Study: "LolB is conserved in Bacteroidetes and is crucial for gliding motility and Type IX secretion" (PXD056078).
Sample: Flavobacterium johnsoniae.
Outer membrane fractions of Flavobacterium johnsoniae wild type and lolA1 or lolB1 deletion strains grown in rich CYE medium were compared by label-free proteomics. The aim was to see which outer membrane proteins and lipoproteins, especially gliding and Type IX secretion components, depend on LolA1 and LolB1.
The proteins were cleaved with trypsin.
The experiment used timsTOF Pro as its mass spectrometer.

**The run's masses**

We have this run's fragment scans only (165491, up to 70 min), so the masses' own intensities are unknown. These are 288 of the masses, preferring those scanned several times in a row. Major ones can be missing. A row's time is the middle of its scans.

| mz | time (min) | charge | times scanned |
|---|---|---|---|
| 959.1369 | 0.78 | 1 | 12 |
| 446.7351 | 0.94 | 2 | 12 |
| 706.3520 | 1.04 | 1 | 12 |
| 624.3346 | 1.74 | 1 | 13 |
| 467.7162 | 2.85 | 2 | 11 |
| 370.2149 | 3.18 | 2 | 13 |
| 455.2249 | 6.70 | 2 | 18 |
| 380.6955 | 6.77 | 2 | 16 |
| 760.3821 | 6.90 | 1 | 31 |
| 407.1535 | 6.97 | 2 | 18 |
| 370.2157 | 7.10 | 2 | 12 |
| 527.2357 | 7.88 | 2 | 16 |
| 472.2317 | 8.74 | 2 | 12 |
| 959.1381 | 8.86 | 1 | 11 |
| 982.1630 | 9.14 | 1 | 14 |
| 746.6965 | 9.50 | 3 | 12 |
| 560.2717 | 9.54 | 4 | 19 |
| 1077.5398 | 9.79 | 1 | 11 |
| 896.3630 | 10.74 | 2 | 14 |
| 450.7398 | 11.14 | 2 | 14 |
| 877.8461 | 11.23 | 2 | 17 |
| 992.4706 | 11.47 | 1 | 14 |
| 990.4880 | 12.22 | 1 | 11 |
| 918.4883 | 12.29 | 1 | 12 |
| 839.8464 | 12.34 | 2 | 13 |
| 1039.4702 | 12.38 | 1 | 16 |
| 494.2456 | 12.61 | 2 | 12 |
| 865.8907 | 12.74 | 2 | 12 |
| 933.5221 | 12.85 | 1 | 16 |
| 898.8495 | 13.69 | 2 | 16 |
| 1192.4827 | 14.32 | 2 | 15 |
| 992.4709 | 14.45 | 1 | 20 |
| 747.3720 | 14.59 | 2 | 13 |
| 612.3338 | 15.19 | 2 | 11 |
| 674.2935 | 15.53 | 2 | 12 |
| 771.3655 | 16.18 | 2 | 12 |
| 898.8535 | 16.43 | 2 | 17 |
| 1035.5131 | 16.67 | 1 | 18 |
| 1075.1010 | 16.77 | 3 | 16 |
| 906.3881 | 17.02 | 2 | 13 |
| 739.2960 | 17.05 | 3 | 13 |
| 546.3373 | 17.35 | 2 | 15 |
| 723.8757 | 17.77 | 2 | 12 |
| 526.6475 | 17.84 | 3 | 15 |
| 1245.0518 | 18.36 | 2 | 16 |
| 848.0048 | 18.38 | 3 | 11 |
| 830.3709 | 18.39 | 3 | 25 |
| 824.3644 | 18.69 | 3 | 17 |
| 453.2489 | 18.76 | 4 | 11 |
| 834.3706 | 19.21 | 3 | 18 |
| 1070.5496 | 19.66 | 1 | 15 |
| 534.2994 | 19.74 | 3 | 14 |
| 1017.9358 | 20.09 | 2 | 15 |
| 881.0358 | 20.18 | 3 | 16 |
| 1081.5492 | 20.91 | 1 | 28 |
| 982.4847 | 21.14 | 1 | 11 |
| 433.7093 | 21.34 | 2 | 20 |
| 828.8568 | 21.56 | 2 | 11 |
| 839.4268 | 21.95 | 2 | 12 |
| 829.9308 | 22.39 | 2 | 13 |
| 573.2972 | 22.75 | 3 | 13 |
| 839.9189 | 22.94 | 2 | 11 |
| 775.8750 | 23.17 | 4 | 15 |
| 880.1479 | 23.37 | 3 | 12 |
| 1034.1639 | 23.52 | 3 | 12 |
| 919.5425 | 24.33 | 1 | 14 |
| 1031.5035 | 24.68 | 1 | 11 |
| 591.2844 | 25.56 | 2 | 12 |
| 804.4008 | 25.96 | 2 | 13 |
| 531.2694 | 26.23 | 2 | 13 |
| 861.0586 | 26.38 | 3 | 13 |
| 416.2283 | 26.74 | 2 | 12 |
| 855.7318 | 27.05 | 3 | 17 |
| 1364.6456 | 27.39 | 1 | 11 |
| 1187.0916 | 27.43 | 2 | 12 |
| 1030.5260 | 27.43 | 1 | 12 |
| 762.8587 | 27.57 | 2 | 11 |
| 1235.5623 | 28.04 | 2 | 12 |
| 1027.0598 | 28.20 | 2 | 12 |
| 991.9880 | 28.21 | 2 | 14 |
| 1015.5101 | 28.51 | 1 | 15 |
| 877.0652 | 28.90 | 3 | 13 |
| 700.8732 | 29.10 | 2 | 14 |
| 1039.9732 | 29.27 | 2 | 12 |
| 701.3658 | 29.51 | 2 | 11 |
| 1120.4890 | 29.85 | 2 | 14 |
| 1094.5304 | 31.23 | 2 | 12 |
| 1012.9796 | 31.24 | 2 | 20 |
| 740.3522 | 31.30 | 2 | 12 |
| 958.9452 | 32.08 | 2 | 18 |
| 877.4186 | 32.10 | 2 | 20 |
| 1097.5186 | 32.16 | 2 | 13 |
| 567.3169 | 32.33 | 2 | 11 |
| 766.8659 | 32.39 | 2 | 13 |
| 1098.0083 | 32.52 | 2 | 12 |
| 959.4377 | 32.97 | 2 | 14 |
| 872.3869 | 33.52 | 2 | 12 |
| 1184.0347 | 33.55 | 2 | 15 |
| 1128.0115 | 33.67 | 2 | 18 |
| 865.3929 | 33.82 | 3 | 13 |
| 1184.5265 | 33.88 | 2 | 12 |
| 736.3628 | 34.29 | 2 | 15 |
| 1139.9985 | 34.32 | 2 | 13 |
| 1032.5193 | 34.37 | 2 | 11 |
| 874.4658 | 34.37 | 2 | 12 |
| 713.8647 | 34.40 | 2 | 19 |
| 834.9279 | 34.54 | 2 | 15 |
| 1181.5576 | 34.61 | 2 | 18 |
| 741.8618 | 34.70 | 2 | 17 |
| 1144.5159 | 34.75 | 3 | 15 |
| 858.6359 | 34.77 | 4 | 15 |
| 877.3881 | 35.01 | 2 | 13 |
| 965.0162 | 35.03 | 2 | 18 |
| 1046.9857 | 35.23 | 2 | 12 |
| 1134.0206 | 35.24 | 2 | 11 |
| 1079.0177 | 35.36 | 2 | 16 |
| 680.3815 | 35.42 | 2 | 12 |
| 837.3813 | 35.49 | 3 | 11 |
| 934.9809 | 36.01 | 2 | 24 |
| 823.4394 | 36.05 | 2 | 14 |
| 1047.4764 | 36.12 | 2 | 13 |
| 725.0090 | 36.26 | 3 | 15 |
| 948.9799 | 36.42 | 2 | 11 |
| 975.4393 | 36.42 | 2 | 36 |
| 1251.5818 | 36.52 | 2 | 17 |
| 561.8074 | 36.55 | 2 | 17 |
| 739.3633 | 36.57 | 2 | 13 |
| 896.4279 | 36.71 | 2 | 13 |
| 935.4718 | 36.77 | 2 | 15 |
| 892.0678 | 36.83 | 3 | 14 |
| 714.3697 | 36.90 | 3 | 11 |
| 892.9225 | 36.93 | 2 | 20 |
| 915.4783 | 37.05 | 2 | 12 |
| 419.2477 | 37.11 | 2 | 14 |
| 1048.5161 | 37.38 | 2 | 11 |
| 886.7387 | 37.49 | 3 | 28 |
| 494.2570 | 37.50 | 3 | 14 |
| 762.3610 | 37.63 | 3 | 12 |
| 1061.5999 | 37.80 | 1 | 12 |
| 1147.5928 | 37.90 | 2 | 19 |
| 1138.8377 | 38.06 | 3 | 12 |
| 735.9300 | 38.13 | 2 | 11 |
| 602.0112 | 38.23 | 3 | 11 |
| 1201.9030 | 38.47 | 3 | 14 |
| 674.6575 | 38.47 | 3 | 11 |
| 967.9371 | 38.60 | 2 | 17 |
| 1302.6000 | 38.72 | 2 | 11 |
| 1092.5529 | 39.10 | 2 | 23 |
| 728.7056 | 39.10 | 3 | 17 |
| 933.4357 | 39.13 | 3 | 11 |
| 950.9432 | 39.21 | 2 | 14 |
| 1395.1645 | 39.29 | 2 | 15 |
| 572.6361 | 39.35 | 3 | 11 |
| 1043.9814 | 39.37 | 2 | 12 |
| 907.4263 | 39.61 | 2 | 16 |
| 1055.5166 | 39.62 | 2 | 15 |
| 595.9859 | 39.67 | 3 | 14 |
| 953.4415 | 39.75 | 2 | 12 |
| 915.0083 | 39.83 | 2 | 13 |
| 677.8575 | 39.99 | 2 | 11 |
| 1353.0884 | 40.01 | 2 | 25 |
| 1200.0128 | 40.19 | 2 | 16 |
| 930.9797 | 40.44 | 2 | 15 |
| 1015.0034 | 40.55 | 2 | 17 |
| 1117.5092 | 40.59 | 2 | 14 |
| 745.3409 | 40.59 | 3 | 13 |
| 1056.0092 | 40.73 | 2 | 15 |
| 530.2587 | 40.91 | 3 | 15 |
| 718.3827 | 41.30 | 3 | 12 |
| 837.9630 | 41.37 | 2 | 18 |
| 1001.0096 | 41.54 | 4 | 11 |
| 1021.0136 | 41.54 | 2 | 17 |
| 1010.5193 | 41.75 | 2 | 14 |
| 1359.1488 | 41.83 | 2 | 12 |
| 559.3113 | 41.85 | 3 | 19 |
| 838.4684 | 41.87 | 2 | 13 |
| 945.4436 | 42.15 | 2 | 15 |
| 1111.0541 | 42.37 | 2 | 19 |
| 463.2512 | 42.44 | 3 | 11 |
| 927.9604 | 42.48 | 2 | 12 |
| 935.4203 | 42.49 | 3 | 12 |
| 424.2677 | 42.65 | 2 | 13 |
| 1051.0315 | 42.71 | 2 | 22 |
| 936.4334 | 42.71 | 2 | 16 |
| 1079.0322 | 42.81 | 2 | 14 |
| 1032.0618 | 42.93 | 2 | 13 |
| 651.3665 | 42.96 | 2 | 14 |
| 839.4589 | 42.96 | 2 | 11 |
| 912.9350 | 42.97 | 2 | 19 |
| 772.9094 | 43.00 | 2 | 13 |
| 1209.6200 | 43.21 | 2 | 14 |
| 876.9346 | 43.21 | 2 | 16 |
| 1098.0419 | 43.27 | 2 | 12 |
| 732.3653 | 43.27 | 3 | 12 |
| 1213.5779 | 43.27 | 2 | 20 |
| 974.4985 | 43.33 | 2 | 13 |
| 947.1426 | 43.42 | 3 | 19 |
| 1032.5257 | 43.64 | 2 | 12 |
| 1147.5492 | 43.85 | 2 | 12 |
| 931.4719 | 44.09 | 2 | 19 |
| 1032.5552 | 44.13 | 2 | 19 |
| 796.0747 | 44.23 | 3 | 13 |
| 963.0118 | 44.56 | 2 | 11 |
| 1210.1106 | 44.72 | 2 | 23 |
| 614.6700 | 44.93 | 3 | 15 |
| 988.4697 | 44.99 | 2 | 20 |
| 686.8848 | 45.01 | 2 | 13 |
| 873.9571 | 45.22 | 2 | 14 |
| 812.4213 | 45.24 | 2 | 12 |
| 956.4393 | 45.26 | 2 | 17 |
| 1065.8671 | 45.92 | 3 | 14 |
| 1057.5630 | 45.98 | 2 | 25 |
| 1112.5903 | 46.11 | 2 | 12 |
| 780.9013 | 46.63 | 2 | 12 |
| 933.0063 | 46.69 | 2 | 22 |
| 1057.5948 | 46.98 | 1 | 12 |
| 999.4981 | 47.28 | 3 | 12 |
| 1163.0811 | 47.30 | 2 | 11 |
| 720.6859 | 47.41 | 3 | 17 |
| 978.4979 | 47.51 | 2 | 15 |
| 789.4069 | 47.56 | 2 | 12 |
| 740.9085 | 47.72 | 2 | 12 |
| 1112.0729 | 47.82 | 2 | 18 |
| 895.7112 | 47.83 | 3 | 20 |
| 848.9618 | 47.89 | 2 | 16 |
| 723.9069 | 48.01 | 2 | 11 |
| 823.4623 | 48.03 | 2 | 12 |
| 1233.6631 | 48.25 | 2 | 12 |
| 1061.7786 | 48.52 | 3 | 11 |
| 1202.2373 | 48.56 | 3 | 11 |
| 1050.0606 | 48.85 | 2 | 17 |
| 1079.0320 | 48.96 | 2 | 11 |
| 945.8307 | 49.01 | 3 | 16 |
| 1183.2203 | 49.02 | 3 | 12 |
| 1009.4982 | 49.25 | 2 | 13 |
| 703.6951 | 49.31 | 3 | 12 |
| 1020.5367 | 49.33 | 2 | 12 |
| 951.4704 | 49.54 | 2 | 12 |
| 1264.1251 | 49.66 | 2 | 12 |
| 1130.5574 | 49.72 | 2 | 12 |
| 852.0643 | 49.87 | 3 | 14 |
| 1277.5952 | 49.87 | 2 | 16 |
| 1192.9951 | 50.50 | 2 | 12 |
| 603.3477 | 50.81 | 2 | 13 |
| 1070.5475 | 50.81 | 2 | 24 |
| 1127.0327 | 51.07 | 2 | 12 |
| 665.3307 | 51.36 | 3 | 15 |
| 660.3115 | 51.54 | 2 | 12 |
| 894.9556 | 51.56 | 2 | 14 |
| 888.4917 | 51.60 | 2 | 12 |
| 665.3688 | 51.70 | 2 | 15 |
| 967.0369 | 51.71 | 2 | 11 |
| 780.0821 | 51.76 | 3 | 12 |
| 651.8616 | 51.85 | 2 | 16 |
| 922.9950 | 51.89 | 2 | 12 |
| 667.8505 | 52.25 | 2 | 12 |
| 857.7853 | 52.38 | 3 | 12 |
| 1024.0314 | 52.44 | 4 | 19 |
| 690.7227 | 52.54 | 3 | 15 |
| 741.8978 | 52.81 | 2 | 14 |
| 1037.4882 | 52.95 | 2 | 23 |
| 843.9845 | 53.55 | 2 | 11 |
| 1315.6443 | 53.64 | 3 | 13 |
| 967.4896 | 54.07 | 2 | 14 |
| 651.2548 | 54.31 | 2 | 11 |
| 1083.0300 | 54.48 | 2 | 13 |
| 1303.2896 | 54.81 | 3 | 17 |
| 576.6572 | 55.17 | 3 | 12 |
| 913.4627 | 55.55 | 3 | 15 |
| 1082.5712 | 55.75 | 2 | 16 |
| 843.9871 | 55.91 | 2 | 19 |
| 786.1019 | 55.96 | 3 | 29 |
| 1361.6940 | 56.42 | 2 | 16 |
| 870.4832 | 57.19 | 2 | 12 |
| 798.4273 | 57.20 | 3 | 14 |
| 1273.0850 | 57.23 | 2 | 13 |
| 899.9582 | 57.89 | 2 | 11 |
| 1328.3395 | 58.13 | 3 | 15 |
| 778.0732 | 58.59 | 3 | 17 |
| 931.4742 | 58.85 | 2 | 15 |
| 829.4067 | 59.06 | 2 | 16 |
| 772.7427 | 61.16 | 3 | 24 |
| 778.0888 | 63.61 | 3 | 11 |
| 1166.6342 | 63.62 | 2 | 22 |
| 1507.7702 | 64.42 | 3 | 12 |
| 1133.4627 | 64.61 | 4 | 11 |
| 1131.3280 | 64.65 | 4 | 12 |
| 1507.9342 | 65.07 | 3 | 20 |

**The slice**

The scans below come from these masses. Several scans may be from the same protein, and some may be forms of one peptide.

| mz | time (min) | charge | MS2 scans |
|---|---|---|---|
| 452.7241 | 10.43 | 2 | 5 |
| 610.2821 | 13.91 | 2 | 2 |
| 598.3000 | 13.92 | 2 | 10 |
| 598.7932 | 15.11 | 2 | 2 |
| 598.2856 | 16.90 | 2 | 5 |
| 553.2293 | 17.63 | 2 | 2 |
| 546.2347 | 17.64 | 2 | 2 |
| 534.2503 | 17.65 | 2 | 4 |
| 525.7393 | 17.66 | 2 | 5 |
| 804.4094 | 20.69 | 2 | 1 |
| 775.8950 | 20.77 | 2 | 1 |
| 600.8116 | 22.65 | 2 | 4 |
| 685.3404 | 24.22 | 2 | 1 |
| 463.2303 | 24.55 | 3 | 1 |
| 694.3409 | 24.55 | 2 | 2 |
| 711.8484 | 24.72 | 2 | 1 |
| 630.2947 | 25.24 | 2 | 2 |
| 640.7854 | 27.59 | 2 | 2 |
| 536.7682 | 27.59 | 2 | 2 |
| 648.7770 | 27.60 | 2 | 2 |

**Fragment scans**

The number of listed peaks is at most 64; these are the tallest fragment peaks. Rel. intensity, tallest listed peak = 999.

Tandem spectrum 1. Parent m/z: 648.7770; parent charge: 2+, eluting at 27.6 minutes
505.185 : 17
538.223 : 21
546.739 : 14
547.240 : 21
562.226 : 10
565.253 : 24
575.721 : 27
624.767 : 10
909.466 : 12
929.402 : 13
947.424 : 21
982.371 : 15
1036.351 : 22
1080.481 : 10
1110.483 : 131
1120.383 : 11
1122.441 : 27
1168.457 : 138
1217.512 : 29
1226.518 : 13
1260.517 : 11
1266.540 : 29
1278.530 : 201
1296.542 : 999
Ranking:
1. ADYSDYNAVIK with a calcium ion in place of two protons (+37.947 Da) (unlocalised) [40%]
Assigned peaks: 947.424 is y8, 1110.483 is y9, 929.402 is y8-H2O, 546.739 is y9-H2O++, 547.240 is y9-NH3++, 1296.542 is precursor

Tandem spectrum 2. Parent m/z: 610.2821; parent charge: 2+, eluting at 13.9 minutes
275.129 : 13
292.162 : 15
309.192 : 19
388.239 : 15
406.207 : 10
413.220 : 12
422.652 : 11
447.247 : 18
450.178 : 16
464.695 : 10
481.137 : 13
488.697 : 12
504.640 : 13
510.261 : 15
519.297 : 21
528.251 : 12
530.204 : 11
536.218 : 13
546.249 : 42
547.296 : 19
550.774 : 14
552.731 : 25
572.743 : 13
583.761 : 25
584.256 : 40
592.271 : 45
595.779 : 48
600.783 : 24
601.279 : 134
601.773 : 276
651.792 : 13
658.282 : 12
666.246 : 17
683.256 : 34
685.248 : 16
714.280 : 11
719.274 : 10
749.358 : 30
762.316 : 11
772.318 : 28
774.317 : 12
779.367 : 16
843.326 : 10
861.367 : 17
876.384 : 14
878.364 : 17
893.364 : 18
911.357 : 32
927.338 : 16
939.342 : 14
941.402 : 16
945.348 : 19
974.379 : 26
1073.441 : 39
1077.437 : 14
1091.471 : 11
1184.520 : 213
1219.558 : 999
Ranking:
1. KYNIDDSNVK, carrying an aluminium ion in place of three protons (+23.958 Da) at an undetermined site [75%]
Assigned peaks: 464.695 is y8++, 1091.471 is y9, 292.162 is b2, 406.207 is b3, 519.297 is b4, 658.282 is b5, 974.379 is b8, 1073.441 is b9, 683.256 is y6-H2O, 911.357 is y8-NH3, 843.326 is b7-NH3, 601.279 is precursor-H2O++, 601.773 is precursor-NH3++, 1219.558 is precursor

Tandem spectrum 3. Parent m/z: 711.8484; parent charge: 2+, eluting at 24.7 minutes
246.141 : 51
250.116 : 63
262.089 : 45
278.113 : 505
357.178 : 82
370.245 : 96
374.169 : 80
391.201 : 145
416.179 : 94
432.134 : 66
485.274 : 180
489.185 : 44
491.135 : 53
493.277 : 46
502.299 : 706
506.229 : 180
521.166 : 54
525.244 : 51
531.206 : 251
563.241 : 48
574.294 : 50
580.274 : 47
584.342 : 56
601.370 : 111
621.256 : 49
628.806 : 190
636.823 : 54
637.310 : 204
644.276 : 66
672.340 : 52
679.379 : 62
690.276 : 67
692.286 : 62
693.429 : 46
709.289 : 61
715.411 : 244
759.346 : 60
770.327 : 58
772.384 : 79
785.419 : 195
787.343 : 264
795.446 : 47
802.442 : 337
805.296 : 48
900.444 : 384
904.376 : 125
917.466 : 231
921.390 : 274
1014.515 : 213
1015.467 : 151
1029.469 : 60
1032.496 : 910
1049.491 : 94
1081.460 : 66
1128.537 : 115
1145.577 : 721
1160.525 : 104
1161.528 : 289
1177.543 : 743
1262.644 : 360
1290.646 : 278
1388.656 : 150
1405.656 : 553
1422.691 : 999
Ranking:
1. YNIDDSNVKQLN [99%]
Assigned peaks: 246.141 is y2, 502.299 is y4, 601.370 is y5, 715.411 is y6, 802.442 is y7, 917.466 is y8, 1032.496 is y9, 1145.577 is y10, 278.113 is b2, 391.201 is b3, 506.229 is b4, 621.256 is b5, 921.390 is b8, 1049.491 is b9, 525.244 is b9++, 1177.543 is b10, 1290.646 is b11, 357.178 is y3-NH3, 485.274 is y4-NH3, 584.342 is y5-NH3, 785.419 is y7-NH3, 900.444 is y8-NH3, 1015.467 is y9-NH3, 1128.537 is y10-NH3, 374.169 is b3-NH3, 690.276 is b6-H2O, 805.296 is b7-NH3, 904.376 is b8-NH3, 1160.525 is b10-NH3, 580.274 is b10-H2O++, 636.823 is b11-H2O++, 637.310 is b11-NH3++, 250.116 is a2, 1262.644 is a11, 1422.691 is precursor, 370.245 is int KQL, 416.179 is int DSNV, 432.134 is int DDSN

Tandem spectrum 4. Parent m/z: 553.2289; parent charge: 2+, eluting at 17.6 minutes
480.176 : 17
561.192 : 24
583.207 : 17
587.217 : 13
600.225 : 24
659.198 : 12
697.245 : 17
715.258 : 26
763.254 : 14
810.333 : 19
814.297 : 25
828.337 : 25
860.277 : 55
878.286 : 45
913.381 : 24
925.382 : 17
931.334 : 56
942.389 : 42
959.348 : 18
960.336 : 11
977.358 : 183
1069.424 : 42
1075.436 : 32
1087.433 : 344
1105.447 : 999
Ranking:
1. YNIDDSNVK and a calcium ion in place of two protons (+37.947 Da), position not fixed by the fragments [40%]
Assigned peaks: 600.225 is y5, 715.258 is y6, 828.337 is y7, 942.389 is y8, 659.198 is b5, 860.277 is b7, 959.348 is b8, 583.207 is y5-NH3, 697.245 is y6-H2O, 810.333 is y7-H2O, 1105.447 is precursor

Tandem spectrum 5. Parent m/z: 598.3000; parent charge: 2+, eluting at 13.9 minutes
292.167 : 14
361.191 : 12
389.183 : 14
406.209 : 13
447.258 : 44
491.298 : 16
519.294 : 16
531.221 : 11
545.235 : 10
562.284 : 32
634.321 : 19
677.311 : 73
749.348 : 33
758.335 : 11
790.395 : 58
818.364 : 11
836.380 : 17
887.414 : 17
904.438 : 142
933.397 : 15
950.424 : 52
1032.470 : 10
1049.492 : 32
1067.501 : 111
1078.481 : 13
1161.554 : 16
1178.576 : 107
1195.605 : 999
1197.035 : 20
Ranking:
1. KYNIDDSNVK [99%]
Assigned peaks: 447.258 is y4, 562.284 is y5, 677.311 is y6, 790.395 is y7, 904.438 is y8, 1067.501 is y9, 292.167 is b2, 406.209 is b3, 519.294 is b4, 634.321 is b5, 749.348 is b6, 836.380 is b7, 950.424 is b8, 1049.492 is b9, 887.414 is y8-NH3, 389.183 is b3-NH3, 818.364 is b7-H2O, 933.397 is b8-NH3, 1032.470 is b9-NH3, 491.298 is a4, 1195.605 is precursor

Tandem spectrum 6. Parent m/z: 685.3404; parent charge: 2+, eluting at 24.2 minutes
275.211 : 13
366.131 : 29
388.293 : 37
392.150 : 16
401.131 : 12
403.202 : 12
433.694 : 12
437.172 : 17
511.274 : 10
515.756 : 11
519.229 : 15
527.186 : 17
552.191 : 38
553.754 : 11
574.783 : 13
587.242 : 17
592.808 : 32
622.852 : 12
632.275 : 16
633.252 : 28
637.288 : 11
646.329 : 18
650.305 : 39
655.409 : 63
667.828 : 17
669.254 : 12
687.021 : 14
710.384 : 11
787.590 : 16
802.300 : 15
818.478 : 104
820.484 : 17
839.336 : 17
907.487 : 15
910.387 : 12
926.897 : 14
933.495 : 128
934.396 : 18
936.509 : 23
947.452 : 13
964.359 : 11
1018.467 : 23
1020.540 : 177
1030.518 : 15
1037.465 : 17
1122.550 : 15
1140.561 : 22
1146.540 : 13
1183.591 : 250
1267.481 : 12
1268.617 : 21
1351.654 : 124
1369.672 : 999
Ranking:
1. ADYSDYN(-nh3)AVIKK [70%]
Assigned peaks: 275.211 is y2, 388.293 is y3, 655.409 is y6, 818.478 is y7, 933.495 is y8, 1020.540 is y9, 1183.591 is y10, 437.172 is b4, 552.191 is b5, 964.359 is b9-H2O, 1369.672 is precursor, 366.131 is int DYS

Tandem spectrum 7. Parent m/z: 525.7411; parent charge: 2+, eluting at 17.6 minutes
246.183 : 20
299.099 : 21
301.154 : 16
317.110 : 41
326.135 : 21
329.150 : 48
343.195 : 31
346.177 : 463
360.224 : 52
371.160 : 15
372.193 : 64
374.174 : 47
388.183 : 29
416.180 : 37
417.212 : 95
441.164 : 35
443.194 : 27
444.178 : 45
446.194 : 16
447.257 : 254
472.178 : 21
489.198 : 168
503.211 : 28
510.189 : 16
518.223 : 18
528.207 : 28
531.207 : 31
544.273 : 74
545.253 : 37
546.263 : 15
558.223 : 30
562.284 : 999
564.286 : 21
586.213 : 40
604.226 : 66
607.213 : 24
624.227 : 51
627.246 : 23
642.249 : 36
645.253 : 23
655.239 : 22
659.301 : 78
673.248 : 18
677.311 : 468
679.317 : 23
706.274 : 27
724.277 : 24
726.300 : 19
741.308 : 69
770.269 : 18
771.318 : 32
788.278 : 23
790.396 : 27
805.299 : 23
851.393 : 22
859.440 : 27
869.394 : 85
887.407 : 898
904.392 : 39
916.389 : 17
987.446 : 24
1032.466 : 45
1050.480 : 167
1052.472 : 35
Against scan 5, the neutral mass is about 145.12 Da lighter. The peaks in common include scan 5's y4, y5, y6 and y7. Shifted by that mass: that scan's b4 to 374.174 (b3 here), b5 to 489.198 (b4 here), b6 to 604.226 (b5 here), b8 to 805.299 (b7 here).
Ranking:
1. YN(-nh3)IDDSNVK [75%]
Assigned peaks: 246.183 is y2, 360.224 is y3, 447.257 is y4, 562.284 is y5, 677.311 is y6, 790.396 is y7, 887.407 is y8, 374.174 is b3, 489.198 is b4, 604.226 is b5, 805.299 is b7, 343.195 is y3-NH3, 544.273 is y5-H2O, 545.253 is y5-NH3, 659.301 is y6-H2O, 869.394 is y8-H2O, 472.178 is b4-NH3, 586.213 is b5-H2O, 673.248 is b6-H2O, 788.278 is b7-NH3, 346.177 is a3, 1050.480 is precursor, 299.099 is int DSN-H2O, 317.110 is int DSN, 326.135 is int N(-nh3)ID, 416.180 is int DSNV, 441.164 is int N(-nh3)IDD

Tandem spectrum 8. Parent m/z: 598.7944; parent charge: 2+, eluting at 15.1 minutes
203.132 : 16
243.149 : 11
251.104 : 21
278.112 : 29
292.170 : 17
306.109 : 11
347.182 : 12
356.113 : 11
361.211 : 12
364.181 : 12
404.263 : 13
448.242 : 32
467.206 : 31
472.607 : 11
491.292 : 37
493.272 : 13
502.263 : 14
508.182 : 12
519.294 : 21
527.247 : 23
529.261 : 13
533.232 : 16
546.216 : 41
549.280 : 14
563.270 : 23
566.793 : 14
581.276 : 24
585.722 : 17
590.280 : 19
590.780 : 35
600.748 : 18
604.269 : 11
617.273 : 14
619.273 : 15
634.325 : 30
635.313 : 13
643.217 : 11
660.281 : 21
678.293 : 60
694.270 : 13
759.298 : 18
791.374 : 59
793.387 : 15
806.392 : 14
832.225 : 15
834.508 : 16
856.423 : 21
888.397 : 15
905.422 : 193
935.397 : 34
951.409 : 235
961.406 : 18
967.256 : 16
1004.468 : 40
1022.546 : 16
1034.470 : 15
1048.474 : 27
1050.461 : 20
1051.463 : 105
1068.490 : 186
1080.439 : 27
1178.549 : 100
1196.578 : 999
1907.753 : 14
Against scan 5, the neutral mass is about 0.99 Da heavier. The peaks in common include that scan's b2, b4 and b5. Shifted by that mass: scan 5's b8 to 951.409, b9 to 1050.461, y4 to 448.242, y5 to 563.270, y6 to 678.293.
Ranking:
1. KYNIDDSN(deam)VK [99%]
Assigned peaks: 361.211 is y3, 448.242 is y4, 563.270 is y5, 678.293 is y6, 791.374 is y7, 905.422 is y8, 1068.490 is y9, 292.170 is b2, 519.294 is b4, 634.325 is b5, 951.409 is b8, 1050.461 is b9, 660.281 is y6-H2O, 888.397 is y8-NH3, 1051.463 is y9-NH3, 502.263 is b4-NH3, 467.206 is b8-H2O++, 590.280 is precursor-NH3++, 1196.578 is precursor

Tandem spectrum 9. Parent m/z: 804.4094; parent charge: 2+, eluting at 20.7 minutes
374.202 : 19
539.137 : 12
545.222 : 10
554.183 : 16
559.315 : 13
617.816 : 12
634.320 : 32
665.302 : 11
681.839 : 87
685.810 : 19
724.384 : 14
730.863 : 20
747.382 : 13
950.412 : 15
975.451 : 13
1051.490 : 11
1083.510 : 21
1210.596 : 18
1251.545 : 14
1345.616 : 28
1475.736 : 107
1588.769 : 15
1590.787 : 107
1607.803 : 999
Ranking:
1. KYNIDDSNVK(cam)QLN [90%]
Assigned peaks: 374.202 is y3, 559.315 is y4, 634.320 is b5, 950.412 is b8, 617.816 is b10++, 681.839 is b11++, 1475.736 is b12, 1345.616 is b11-NH3, 1607.803 is precursor

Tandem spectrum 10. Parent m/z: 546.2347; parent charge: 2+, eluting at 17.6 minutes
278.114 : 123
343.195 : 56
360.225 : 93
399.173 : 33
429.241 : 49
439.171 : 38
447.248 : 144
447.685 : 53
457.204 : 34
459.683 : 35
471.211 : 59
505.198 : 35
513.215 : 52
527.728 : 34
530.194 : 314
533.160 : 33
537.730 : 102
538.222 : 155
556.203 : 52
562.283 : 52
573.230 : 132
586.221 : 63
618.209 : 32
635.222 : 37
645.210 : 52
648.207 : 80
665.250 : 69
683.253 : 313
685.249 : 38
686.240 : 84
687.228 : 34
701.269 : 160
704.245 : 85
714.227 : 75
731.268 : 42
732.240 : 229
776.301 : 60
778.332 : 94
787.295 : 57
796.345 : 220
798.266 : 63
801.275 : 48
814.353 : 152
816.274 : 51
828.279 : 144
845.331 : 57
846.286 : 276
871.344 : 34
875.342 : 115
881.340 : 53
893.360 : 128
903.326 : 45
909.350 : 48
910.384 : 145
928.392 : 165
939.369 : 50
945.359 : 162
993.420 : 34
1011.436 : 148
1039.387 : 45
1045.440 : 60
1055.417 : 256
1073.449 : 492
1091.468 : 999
Relative to scan 5, this peptide measures about 104.13 Da lighter. Shared peaks include that scan's y5. Shifted by that mass: scan 5's b6 to 645.210 (b5 here), b7 to 732.240 (b6 here), b8 to 846.286 (b7 here), b9 to 945.359 (b8 here).
Ranking:
1. YNIDDSNVK with an aluminium ion in place of three protons (+23.958 Da) (unlocalised) [90%]
Assigned peaks: 360.225 is y3, 562.283 is y5, 701.269 is y6, 814.353 is y7, 928.392 is y8, 278.114 is b2, 645.210 is b5, 732.240 is b6, 846.286 is b7, 945.359 is b8, 343.195 is y3-NH3, 683.253 is y6-H2O, 796.345 is y7-H2O, 910.384 is y8-H2O, 714.227 is b6-H2O, 828.279 is b7-H2O, 704.245 is a6

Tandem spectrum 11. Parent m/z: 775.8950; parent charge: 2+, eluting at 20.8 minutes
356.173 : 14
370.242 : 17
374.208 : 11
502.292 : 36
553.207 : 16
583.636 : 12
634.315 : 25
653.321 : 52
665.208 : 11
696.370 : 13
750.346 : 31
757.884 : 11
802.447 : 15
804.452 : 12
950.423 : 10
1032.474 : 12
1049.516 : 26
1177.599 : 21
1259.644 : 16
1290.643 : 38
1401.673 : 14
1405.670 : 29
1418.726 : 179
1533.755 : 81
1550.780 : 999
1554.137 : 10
Relative to scan 9, the neutral mass is about 57.03 Da lighter. Recurring here: scan 9's b5, b8 and y3. Shifted by that mass, divided by the ion's charge: scan 9's b11++ to 653.321, b12 to 1418.726, y4 to 502.292.
Ranking:
1. KYNIDDSNVKQLN [99%]
Assigned peaks: 374.208 is y3, 502.292 is y4, 802.447 is y7, 1259.644 is y11, 634.315 is b5, 950.423 is b8, 1177.599 is b10, 653.321 is b11++, 1418.726 is b12, 1405.670 is y12-NH3, 1032.474 is b9-NH3, 1401.673 is b12-NH3, 1550.780 is precursor

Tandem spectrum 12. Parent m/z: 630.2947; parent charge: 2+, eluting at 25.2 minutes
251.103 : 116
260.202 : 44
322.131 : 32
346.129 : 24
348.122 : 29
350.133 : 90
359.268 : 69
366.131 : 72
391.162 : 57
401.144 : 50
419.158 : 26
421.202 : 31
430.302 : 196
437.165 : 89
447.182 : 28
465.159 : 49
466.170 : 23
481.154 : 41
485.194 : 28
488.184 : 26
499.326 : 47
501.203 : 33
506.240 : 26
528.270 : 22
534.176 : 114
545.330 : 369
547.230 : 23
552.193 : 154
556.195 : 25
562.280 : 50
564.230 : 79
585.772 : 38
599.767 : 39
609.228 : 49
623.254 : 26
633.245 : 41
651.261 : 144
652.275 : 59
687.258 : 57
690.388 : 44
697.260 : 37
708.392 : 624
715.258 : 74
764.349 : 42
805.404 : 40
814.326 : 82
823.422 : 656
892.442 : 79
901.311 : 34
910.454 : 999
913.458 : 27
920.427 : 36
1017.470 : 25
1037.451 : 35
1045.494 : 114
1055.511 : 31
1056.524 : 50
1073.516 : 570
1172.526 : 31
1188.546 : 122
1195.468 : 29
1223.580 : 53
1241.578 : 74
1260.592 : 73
Ranking:
1. ADYSDYN(deam)AVIK [99%]
Assigned peaks: 359.268 is y3, 430.302 is y4, 545.330 is y5, 708.392 is y6, 823.422 is y7, 910.454 is y8, 1073.516 is y9, 1188.546 is y10, 350.133 is b3, 437.165 is b4, 552.193 is b5, 715.258 is b6, 901.311 is b8, 805.404 is y7-H2O, 892.442 is y8-H2O, 1055.511 is y9-H2O, 585.772 is y10-H2O++, 419.158 is b4-H2O, 534.176 is b5-H2O, 687.258 is a6, 251.103 is int YS, 348.122 is int DYS-H2O, 366.131 is int DYS, 465.159 is int DYN(deam)A, 481.154 is int DYSD

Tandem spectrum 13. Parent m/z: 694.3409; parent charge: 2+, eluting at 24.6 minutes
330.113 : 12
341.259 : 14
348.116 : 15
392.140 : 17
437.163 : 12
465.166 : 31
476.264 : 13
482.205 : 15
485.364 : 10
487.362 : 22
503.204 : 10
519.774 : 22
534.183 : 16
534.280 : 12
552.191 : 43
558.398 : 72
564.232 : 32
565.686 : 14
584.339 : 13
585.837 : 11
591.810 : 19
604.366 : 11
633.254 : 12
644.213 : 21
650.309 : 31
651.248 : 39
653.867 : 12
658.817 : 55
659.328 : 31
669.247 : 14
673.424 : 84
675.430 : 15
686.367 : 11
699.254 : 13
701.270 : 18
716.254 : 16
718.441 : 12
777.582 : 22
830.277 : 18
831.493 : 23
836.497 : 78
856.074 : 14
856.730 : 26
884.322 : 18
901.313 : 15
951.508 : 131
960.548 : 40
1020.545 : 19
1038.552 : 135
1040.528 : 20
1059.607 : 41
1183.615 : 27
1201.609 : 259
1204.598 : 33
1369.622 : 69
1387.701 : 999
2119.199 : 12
Against scan 12, the neutral mass is about 128.09 Da heavier. The peaks in common include scan 12's b4, b5 and b8. Shifted by that mass: that scan's y3 to 487.362 (y4 here), y4 to 558.398 (y5 here), y5 to 673.424 (y6 here), y6 to 836.497 (y7 here), y7 to 951.508 (y8 here).
Ranking:
1. ADYSDYN(deam)AVIKK [99%]
Assigned peaks: 487.362 is y4, 558.398 is y5, 673.424 is y6, 836.497 is y7, 951.508 is y8, 476.264 is y8++, 1038.552 is y9, 519.774 is y9++, 1201.609 is y10, 658.817 is y11++, 437.163 is b4, 552.191 is b5, 830.277 is b7, 901.313 is b8, 1020.545 is y9-H2O, 1183.615 is y10-H2O, 650.309 is y11-NH3++, 534.183 is b5-H2O

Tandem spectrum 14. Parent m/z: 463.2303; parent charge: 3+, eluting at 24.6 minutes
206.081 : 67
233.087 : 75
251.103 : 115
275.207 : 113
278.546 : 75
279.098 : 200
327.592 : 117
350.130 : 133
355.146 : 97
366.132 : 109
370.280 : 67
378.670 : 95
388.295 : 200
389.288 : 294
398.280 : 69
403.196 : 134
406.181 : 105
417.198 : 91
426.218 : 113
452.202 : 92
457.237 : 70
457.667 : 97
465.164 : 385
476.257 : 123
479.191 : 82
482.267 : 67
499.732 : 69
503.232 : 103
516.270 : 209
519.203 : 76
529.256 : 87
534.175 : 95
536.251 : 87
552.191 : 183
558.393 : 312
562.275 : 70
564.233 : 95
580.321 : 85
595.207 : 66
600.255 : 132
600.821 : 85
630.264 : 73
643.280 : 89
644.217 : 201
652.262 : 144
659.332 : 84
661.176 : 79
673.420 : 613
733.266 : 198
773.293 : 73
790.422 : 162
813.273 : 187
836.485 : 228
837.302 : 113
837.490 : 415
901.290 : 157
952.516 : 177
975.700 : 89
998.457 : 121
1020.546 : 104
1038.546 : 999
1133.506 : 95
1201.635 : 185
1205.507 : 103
The same neutral mass as scan 13, at another charge and at about the same time. Recurring here: that scan's b5, y5, y6, y7, y8++ and y9.
Ranking:
1. ADYSDYN(deam)AVIKK [99%]
Assigned peaks: 275.207 is y2, 388.295 is y3, 558.393 is y5, 673.420 is y6, 836.485 is y7, 476.257 is y8++, 1038.546 is y9, 350.130 is b3, 552.191 is b5, 370.280 is y3-H2O, 1020.546 is y9-H2O, 534.175 is b5-H2O

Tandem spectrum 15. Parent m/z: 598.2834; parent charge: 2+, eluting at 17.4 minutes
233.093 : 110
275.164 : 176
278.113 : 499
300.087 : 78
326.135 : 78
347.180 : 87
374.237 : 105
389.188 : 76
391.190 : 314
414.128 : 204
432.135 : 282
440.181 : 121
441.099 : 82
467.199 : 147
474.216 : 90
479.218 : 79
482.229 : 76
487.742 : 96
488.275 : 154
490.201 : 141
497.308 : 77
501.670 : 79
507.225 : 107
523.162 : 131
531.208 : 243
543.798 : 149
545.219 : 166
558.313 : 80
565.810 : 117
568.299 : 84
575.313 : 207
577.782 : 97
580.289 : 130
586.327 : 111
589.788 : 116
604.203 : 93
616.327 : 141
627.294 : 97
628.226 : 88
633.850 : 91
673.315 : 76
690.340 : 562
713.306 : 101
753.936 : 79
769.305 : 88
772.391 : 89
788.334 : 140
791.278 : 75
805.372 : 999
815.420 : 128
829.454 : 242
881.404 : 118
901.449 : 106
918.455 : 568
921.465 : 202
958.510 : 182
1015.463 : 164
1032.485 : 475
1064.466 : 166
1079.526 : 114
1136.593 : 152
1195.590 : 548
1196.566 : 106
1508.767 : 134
Compared with scan 3, the neutral mass is about 227.13 Da lighter. Shared peaks include that scan's b2. Shifted by that mass: that scan's y5 to 374.237 (y3 here), y6 to 488.275 (y4 here), y7 to 575.313 (y5 here), y8 to 690.340 (y6 here), y9 to 805.372 (y7 here).
Ranking:
1. YNIDDSNVKQ [99%]
Assigned peaks: 374.237 is y3, 488.275 is y4, 575.313 is y5, 690.340 is y6, 805.372 is y7, 918.455 is y8, 1032.485 is y9, 278.113 is b2, 391.190 is b3, 673.315 is y6-NH3, 788.334 is y7-NH3, 1015.463 is y9-NH3, 432.135 is int DDSN

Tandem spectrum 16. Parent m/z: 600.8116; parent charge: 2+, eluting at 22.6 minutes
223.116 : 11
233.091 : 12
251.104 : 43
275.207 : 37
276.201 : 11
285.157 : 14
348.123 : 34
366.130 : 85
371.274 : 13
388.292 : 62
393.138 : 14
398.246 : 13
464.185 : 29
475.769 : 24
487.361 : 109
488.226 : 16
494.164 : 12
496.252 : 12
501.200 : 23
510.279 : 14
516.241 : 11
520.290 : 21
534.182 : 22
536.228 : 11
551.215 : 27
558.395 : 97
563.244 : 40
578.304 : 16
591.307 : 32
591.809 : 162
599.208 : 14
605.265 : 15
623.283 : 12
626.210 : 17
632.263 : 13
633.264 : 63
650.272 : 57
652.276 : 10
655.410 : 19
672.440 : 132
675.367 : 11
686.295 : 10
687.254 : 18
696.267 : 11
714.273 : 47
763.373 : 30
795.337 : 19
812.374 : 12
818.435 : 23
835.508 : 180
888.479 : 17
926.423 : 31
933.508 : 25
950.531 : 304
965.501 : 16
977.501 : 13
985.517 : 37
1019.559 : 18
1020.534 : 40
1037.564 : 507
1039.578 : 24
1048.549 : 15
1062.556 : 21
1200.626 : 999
Against scan 14, this peptide measures about 187.06 Da lighter. Recurring here: that scan's y2, y3 and y5.
Ranking:
1. YSDYNAVIKK [99%]
Assigned peaks: 275.207 is y2, 388.292 is y3, 487.361 is y4, 558.395 is y5, 672.440 is y6, 835.508 is y7, 950.531 is y8, 475.769 is y8++, 1037.564 is y9, 251.104 is b2, 366.130 is b3, 714.273 is b6, 926.423 is b8, 655.410 is y6-NH3, 933.508 is y8-NH3, 1019.559 is y9-H2O, 1020.534 is y9-NH3, 510.279 is y9-H2O++, 233.091 is b2-H2O, 348.123 is b3-H2O, 626.210 is b5-NH3, 696.267 is b6-H2O, 795.337 is b7-H2O, 591.809 is precursor-H2O++, 1200.626 is precursor, 285.157 is int NAV, 393.138 is int DYN

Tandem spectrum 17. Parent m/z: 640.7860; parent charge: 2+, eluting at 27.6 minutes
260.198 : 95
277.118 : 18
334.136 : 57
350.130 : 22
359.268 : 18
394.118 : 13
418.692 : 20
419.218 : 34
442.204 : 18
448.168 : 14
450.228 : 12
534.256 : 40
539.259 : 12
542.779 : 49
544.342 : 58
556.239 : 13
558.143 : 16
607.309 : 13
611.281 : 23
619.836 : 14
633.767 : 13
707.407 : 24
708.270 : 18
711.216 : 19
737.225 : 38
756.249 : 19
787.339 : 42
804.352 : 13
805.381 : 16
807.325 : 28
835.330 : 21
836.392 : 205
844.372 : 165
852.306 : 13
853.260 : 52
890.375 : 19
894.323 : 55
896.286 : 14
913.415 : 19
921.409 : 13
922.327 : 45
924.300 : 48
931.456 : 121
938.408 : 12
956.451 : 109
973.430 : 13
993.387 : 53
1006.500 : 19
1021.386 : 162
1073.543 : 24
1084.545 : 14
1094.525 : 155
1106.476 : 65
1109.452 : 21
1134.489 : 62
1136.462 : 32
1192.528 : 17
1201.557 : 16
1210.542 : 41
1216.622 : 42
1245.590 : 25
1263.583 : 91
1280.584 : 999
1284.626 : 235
Compared with scan 12, this peptide measures about 20.98 Da heavier. The peaks in common include that scan's b3 and y3. Moved by the same mass: scan 12's y8 to 931.456.
Ranking:
1. ADYSDYNAVIK + a sodium ion in place of a proton (+21.982 Da) (site open) [90%]
Assigned peaks: 260.198 is y2, 359.268 is y3, 544.342 is y5, 707.407 is y6, 931.456 is y8, 1094.525 is y9, 350.130 is b3, 737.225 is b6, 922.327 is b8, 1021.386 is b9, 1134.489 is b10, 1192.528 is y10-NH3, 894.323 is a8, 1106.476 is a10, 1280.584 is precursor

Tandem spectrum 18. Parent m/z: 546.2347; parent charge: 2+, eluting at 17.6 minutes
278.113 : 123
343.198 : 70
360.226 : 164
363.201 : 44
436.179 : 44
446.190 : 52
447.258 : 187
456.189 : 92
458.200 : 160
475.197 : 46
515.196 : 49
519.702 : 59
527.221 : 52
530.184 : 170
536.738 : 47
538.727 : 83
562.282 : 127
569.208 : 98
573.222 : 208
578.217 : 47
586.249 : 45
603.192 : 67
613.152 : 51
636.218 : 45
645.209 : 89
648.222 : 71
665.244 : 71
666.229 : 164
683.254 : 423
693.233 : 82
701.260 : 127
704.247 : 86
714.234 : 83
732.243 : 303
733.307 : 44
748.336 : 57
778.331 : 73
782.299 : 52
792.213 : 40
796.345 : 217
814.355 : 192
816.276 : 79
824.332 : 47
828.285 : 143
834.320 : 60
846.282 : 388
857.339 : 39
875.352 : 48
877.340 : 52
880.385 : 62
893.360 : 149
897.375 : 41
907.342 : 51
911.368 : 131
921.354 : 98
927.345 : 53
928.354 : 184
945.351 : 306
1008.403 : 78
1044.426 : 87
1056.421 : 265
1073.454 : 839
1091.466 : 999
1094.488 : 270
The same precursor as scan 10 and at about the same time. Shared peaks include scan 10's b5, b6, b7, b8, y3, y5, y6 and y7.
Ranking:
1. YNIDDSNVK plus an aluminium ion in place of three protons (+23.958 Da), site not determined [90%]
Assigned peaks: 360.226 is y3, 447.258 is y4, 562.282 is y5, 701.260 is y6, 814.355 is y7, 278.113 is b2, 530.184 is b4, 645.209 is b5, 732.243 is b6, 846.282 is b7, 945.351 is b8, 343.198 is y3-NH3, 683.254 is y6-H2O, 796.345 is y7-H2O, 911.368 is y8-NH3, 456.189 is y8-NH3++, 714.234 is b6-H2O, 828.285 is b7-H2O, 927.345 is b8-H2O, 363.201 is a3, 704.247 is a6

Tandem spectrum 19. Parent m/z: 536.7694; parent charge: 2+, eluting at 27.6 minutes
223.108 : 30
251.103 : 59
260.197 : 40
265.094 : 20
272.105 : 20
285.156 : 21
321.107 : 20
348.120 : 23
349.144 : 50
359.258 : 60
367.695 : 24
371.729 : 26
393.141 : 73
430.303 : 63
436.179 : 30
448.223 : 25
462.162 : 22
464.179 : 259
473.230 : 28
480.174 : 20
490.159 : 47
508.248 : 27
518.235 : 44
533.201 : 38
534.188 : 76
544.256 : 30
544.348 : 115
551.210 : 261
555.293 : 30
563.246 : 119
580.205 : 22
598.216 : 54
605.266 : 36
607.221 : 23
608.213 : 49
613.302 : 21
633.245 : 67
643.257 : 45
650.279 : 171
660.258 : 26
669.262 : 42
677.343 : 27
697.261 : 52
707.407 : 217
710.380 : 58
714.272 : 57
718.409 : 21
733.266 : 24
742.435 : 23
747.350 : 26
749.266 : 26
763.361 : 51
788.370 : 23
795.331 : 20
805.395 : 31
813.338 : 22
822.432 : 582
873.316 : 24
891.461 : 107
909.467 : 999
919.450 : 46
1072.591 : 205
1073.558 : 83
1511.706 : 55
Relative to scan 16, the neutral mass is about 128.08 Da lighter. Recurring here: scan 16's b2 and b6. Moved by the same mass: scan 16's y5 to 430.303 (y4 here), y6 to 544.348 (y5 here), y7 to 707.407 (y6 here), y8 to 822.432 (y7 here), y9 to 909.467 (y8 here).
Ranking:
1. YSDYNAVIK [99%]
Assigned peaks: 260.197 is y2, 430.303 is y4, 544.348 is y5, 707.407 is y6, 822.432 is y7, 909.467 is y8, 251.103 is b2, 714.272 is b6, 813.338 is b7, 891.461 is y8-H2O, 348.120 is b3-H2O, 795.331 is b7-H2O, 223.108 is a2, 285.156 is int NAV, 393.141 is int DYN, 464.179 is int DYNA, 480.174 is int SDYN

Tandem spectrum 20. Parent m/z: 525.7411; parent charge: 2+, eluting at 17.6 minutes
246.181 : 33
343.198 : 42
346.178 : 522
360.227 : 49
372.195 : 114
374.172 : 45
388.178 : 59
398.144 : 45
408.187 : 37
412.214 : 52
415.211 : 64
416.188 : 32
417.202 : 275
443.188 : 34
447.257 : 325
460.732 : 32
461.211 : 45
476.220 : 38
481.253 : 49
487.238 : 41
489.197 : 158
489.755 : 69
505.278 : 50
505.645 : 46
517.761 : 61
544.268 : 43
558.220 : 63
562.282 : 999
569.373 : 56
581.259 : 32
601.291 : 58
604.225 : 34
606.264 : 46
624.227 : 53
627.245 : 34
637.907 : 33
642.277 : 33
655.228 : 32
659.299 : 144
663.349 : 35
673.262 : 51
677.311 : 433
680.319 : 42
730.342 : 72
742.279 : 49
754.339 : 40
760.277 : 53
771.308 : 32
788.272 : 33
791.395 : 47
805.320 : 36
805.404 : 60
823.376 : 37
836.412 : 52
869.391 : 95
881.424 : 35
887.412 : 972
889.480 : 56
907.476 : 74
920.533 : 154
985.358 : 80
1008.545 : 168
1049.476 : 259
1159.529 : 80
Compared with scan 10, this peptide measures about 40.99 Da lighter. Recurring here: that scan's y3 and y5. Shifted by that mass: scan 10's b5 to 604.225, y8 to 887.412.
Ranking:
1. YN(-nh3)IDDSNVK [75%]
Assigned peaks: 246.181 is y2, 360.227 is y3, 447.257 is y4, 562.282 is y5, 677.311 is y6, 887.412 is y8, 374.172 is b3, 489.197 is b4, 604.225 is b5, 343.198 is y3-NH3, 544.268 is y5-H2O, 659.299 is y6-H2O, 788.272 is b7-NH3, 346.178 is a3

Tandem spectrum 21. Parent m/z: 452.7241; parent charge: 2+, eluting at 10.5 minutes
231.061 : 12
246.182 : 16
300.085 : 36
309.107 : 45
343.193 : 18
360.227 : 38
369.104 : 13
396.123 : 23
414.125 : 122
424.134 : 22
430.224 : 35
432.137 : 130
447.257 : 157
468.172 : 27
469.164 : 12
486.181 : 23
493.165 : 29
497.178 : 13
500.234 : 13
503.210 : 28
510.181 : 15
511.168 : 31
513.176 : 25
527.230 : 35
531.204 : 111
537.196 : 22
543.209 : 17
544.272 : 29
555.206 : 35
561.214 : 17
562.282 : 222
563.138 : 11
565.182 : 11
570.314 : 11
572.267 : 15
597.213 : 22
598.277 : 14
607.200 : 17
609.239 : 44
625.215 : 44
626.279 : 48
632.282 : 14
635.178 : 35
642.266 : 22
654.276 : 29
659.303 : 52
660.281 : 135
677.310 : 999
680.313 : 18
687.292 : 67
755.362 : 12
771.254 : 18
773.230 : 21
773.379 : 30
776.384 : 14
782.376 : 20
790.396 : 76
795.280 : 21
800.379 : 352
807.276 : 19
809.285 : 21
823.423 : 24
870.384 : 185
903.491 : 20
Relative to scan 5, this peptide measures about 291.15 Da lighter. Shared peaks include that scan's y4, y5, y6 and y7.
Ranking:
1. NIDDSNVK [99%]
Assigned peaks: 246.182 is y2, 360.227 is y3, 447.257 is y4, 562.282 is y5, 677.310 is y6, 790.396 is y7, 544.272 is y5-H2O, 659.303 is y6-H2O, 660.281 is y6-NH3, 231.061 is int DD, 432.137 is int DDSN

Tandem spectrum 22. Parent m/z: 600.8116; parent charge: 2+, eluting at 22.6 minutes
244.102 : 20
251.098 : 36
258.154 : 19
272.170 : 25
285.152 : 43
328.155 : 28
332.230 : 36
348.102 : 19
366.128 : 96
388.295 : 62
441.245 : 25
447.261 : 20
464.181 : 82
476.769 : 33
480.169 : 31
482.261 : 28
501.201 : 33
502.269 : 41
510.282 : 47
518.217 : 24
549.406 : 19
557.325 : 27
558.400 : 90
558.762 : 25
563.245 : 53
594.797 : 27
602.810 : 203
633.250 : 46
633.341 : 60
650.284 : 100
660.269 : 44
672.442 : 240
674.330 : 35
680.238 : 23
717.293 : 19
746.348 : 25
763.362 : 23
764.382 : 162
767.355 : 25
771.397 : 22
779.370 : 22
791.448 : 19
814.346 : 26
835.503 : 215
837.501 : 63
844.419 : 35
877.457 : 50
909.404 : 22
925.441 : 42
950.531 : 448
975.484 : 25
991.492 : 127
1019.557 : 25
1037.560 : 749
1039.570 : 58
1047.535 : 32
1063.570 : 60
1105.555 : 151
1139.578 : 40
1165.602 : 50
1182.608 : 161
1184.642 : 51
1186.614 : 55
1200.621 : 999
The same precursor as scan 16 and at about the same time. Shared peaks include that scan's b2, b3, y3, y5, y6, y7, y8 and y9.
Ranking:
1. YSDYNAVIKK [99%]
Assigned peaks: 388.295 is y3, 558.400 is y5, 672.442 is y6, 835.503 is y7, 950.531 is y8, 1037.560 is y9, 251.098 is b2, 366.128 is b3, 1019.557 is y9-H2O, 510.282 is y9-H2O++, 909.404 is b8-NH3, 1200.621 is precursor, 464.181 is int DYNA, 480.169 is int SDYN

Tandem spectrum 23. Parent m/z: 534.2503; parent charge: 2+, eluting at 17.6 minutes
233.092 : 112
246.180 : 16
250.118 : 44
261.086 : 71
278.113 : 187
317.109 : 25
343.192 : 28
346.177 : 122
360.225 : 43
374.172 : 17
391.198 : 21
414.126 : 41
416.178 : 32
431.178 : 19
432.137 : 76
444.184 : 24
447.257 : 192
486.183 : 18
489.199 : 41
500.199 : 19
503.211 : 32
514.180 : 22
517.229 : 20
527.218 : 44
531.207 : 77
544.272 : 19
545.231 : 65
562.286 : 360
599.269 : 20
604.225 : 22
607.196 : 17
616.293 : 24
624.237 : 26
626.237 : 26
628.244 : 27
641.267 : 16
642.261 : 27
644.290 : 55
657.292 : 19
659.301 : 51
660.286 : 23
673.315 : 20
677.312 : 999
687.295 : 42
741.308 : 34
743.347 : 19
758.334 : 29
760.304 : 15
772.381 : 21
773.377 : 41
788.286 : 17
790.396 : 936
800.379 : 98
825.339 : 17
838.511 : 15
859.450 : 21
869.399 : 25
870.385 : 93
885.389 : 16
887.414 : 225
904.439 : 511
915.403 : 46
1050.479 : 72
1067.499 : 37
Against scan 10, this peptide measures about 23.97 Da lighter. Recurring here: that scan's b2, y3 and y5. Shifted by that mass: scan 10's y6 to 677.312, y7 to 790.396, y8 to 904.439.
Ranking:
1. YNIDDSNVK [99%]
Assigned peaks: 246.180 is y2, 360.225 is y3, 447.257 is y4, 562.286 is y5, 677.312 is y6, 790.396 is y7, 904.439 is y8, 278.113 is b2, 391.198 is b3, 544.272 is y5-H2O, 659.301 is y6-H2O, 660.286 is y6-NH3, 772.381 is y7-H2O, 887.414 is y8-NH3, 261.086 is b2-NH3, 374.172 is b3-NH3, 489.199 is b4-NH3, 604.225 is b5-NH3, 250.118 is a2, 1067.499 is precursor, 317.109 is int DSN, 416.178 is int DSNV, 431.178 is int IDDS, 432.137 is int DDSN

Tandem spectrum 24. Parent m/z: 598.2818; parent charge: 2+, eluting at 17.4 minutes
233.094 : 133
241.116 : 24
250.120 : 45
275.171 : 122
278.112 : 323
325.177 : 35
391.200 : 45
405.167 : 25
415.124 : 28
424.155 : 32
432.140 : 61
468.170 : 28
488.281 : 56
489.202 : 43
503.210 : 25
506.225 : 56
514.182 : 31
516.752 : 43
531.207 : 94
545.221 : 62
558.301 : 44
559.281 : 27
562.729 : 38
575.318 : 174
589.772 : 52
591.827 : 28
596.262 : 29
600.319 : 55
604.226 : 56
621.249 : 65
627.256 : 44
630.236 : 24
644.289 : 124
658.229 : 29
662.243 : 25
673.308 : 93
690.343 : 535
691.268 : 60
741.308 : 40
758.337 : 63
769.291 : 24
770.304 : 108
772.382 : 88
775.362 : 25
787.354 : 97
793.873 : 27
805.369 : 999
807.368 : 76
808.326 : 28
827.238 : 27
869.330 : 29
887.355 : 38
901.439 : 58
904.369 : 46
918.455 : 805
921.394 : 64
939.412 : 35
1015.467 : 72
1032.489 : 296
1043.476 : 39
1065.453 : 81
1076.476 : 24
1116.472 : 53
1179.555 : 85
The same precursor as scan 15 and at about the same time. Shared peaks include that scan's b2, b3, y4, y5, y6, y7, y8 and y9.
Ranking:
1. YNIDDSNVKQ [99%]
Assigned peaks: 275.171 is y2, 488.281 is y4, 575.318 is y5, 690.343 is y6, 805.369 is y7, 918.455 is y8, 1032.489 is y9, 516.752 is y9++, 278.112 is b2, 391.200 is b3, 506.225 is b4, 621.249 is b5, 921.394 is b8, 673.308 is y6-NH3, 787.354 is y7-H2O, 901.439 is y8-NH3, 1015.467 is y9-NH3, 489.202 is b4-NH3, 604.226 is b5-NH3, 904.369 is b8-NH3, 250.120 is a2, 589.772 is precursor-NH3++

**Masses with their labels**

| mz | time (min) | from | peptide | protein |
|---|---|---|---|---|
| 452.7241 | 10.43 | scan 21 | NIDDSNVK | Hypothetical lipoprotein (A5FHF7) |
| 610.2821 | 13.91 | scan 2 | KYNIDDSNVK with an aluminium ion in place of three protons (+23.958 Da) (unlocalised) (uncertain) | Hypothetical lipoprotein (A5FHF7), if the peptide is right |
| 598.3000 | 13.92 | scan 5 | KYNIDDSNVK | Hypothetical lipoprotein (A5FHF7) |
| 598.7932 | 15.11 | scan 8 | KYNIDDSN(deam)VK | Hypothetical lipoprotein (A5FHF7) |
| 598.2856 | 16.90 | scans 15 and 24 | YNIDDSNVKQ | Hypothetical lipoprotein (A5FHF7) |
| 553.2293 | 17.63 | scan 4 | YNIDDSNVK and a calcium ion in place of two protons (+37.947 Da), position not fixed by the fragments (only a guess) | Hypothetical lipoprotein (A5FHF7), if the peptide is right |
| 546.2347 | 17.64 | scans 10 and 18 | YNIDDSNVK plus an aluminium ion in place of three protons (+23.958 Da), site not determined | Hypothetical lipoprotein (A5FHF7) |
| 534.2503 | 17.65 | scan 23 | YNIDDSNVK | Hypothetical lipoprotein (A5FHF7) |
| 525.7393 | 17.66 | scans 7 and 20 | YN(-nh3)IDDSNVK (uncertain) | Hypothetical lipoprotein (A5FHF7), if the peptide is right |
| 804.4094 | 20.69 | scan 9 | KYNIDDSNVK(cam)QLN | Hypothetical lipoprotein (A5FHF7) |
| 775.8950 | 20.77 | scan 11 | KYNIDDSNVKQLN | Hypothetical lipoprotein (A5FHF7) |
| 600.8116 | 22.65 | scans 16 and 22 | YSDYNAVIKK | Hypothetical lipoprotein (A5FHF7) |
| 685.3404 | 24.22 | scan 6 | ADYSDYN(-nh3)AVIKK (uncertain) | Hypothetical lipoprotein (A5FHF7), if the peptide is right |
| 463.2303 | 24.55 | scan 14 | ADYSDYN(deam)AVIKK | Hypothetical lipoprotein (A5FHF7) |
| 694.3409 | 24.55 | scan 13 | ADYSDYN(deam)AVIKK | Hypothetical lipoprotein (A5FHF7) |
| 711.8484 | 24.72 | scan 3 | YNIDDSNVKQLN | Hypothetical lipoprotein (A5FHF7) |
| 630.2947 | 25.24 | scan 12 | ADYSDYN(deam)AVIK | Hypothetical lipoprotein (A5FHF7) |
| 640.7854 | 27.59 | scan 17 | ADYSDYNAVIK plus a sodium ion in place of a proton (+21.982 Da), site not determined | Hypothetical lipoprotein (A5FHF7) |
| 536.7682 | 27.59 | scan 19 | YSDYNAVIK | Hypothetical lipoprotein (A5FHF7) |
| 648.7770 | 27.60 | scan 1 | ADYSDYNAVIK with a calcium ion in place of two protons (+37.947 Da) (unlocalised) (only a guess) | Hypothetical lipoprotein (A5FHF7), if the peptide is right |

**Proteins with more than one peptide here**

- Scans 3, 5, 8, 9, 10, 11, 12, 13, 14, 15, 16, 17, 18, 19, 21, 22, 23 and 24: 10 peptides of Hypothetical lipoprotein (Fjoh_2342, A5FHF7). These scans cover residues 149-172 of its 172 residues. Scans 1, 2, 4, 6, 7 and 20 may belong here too.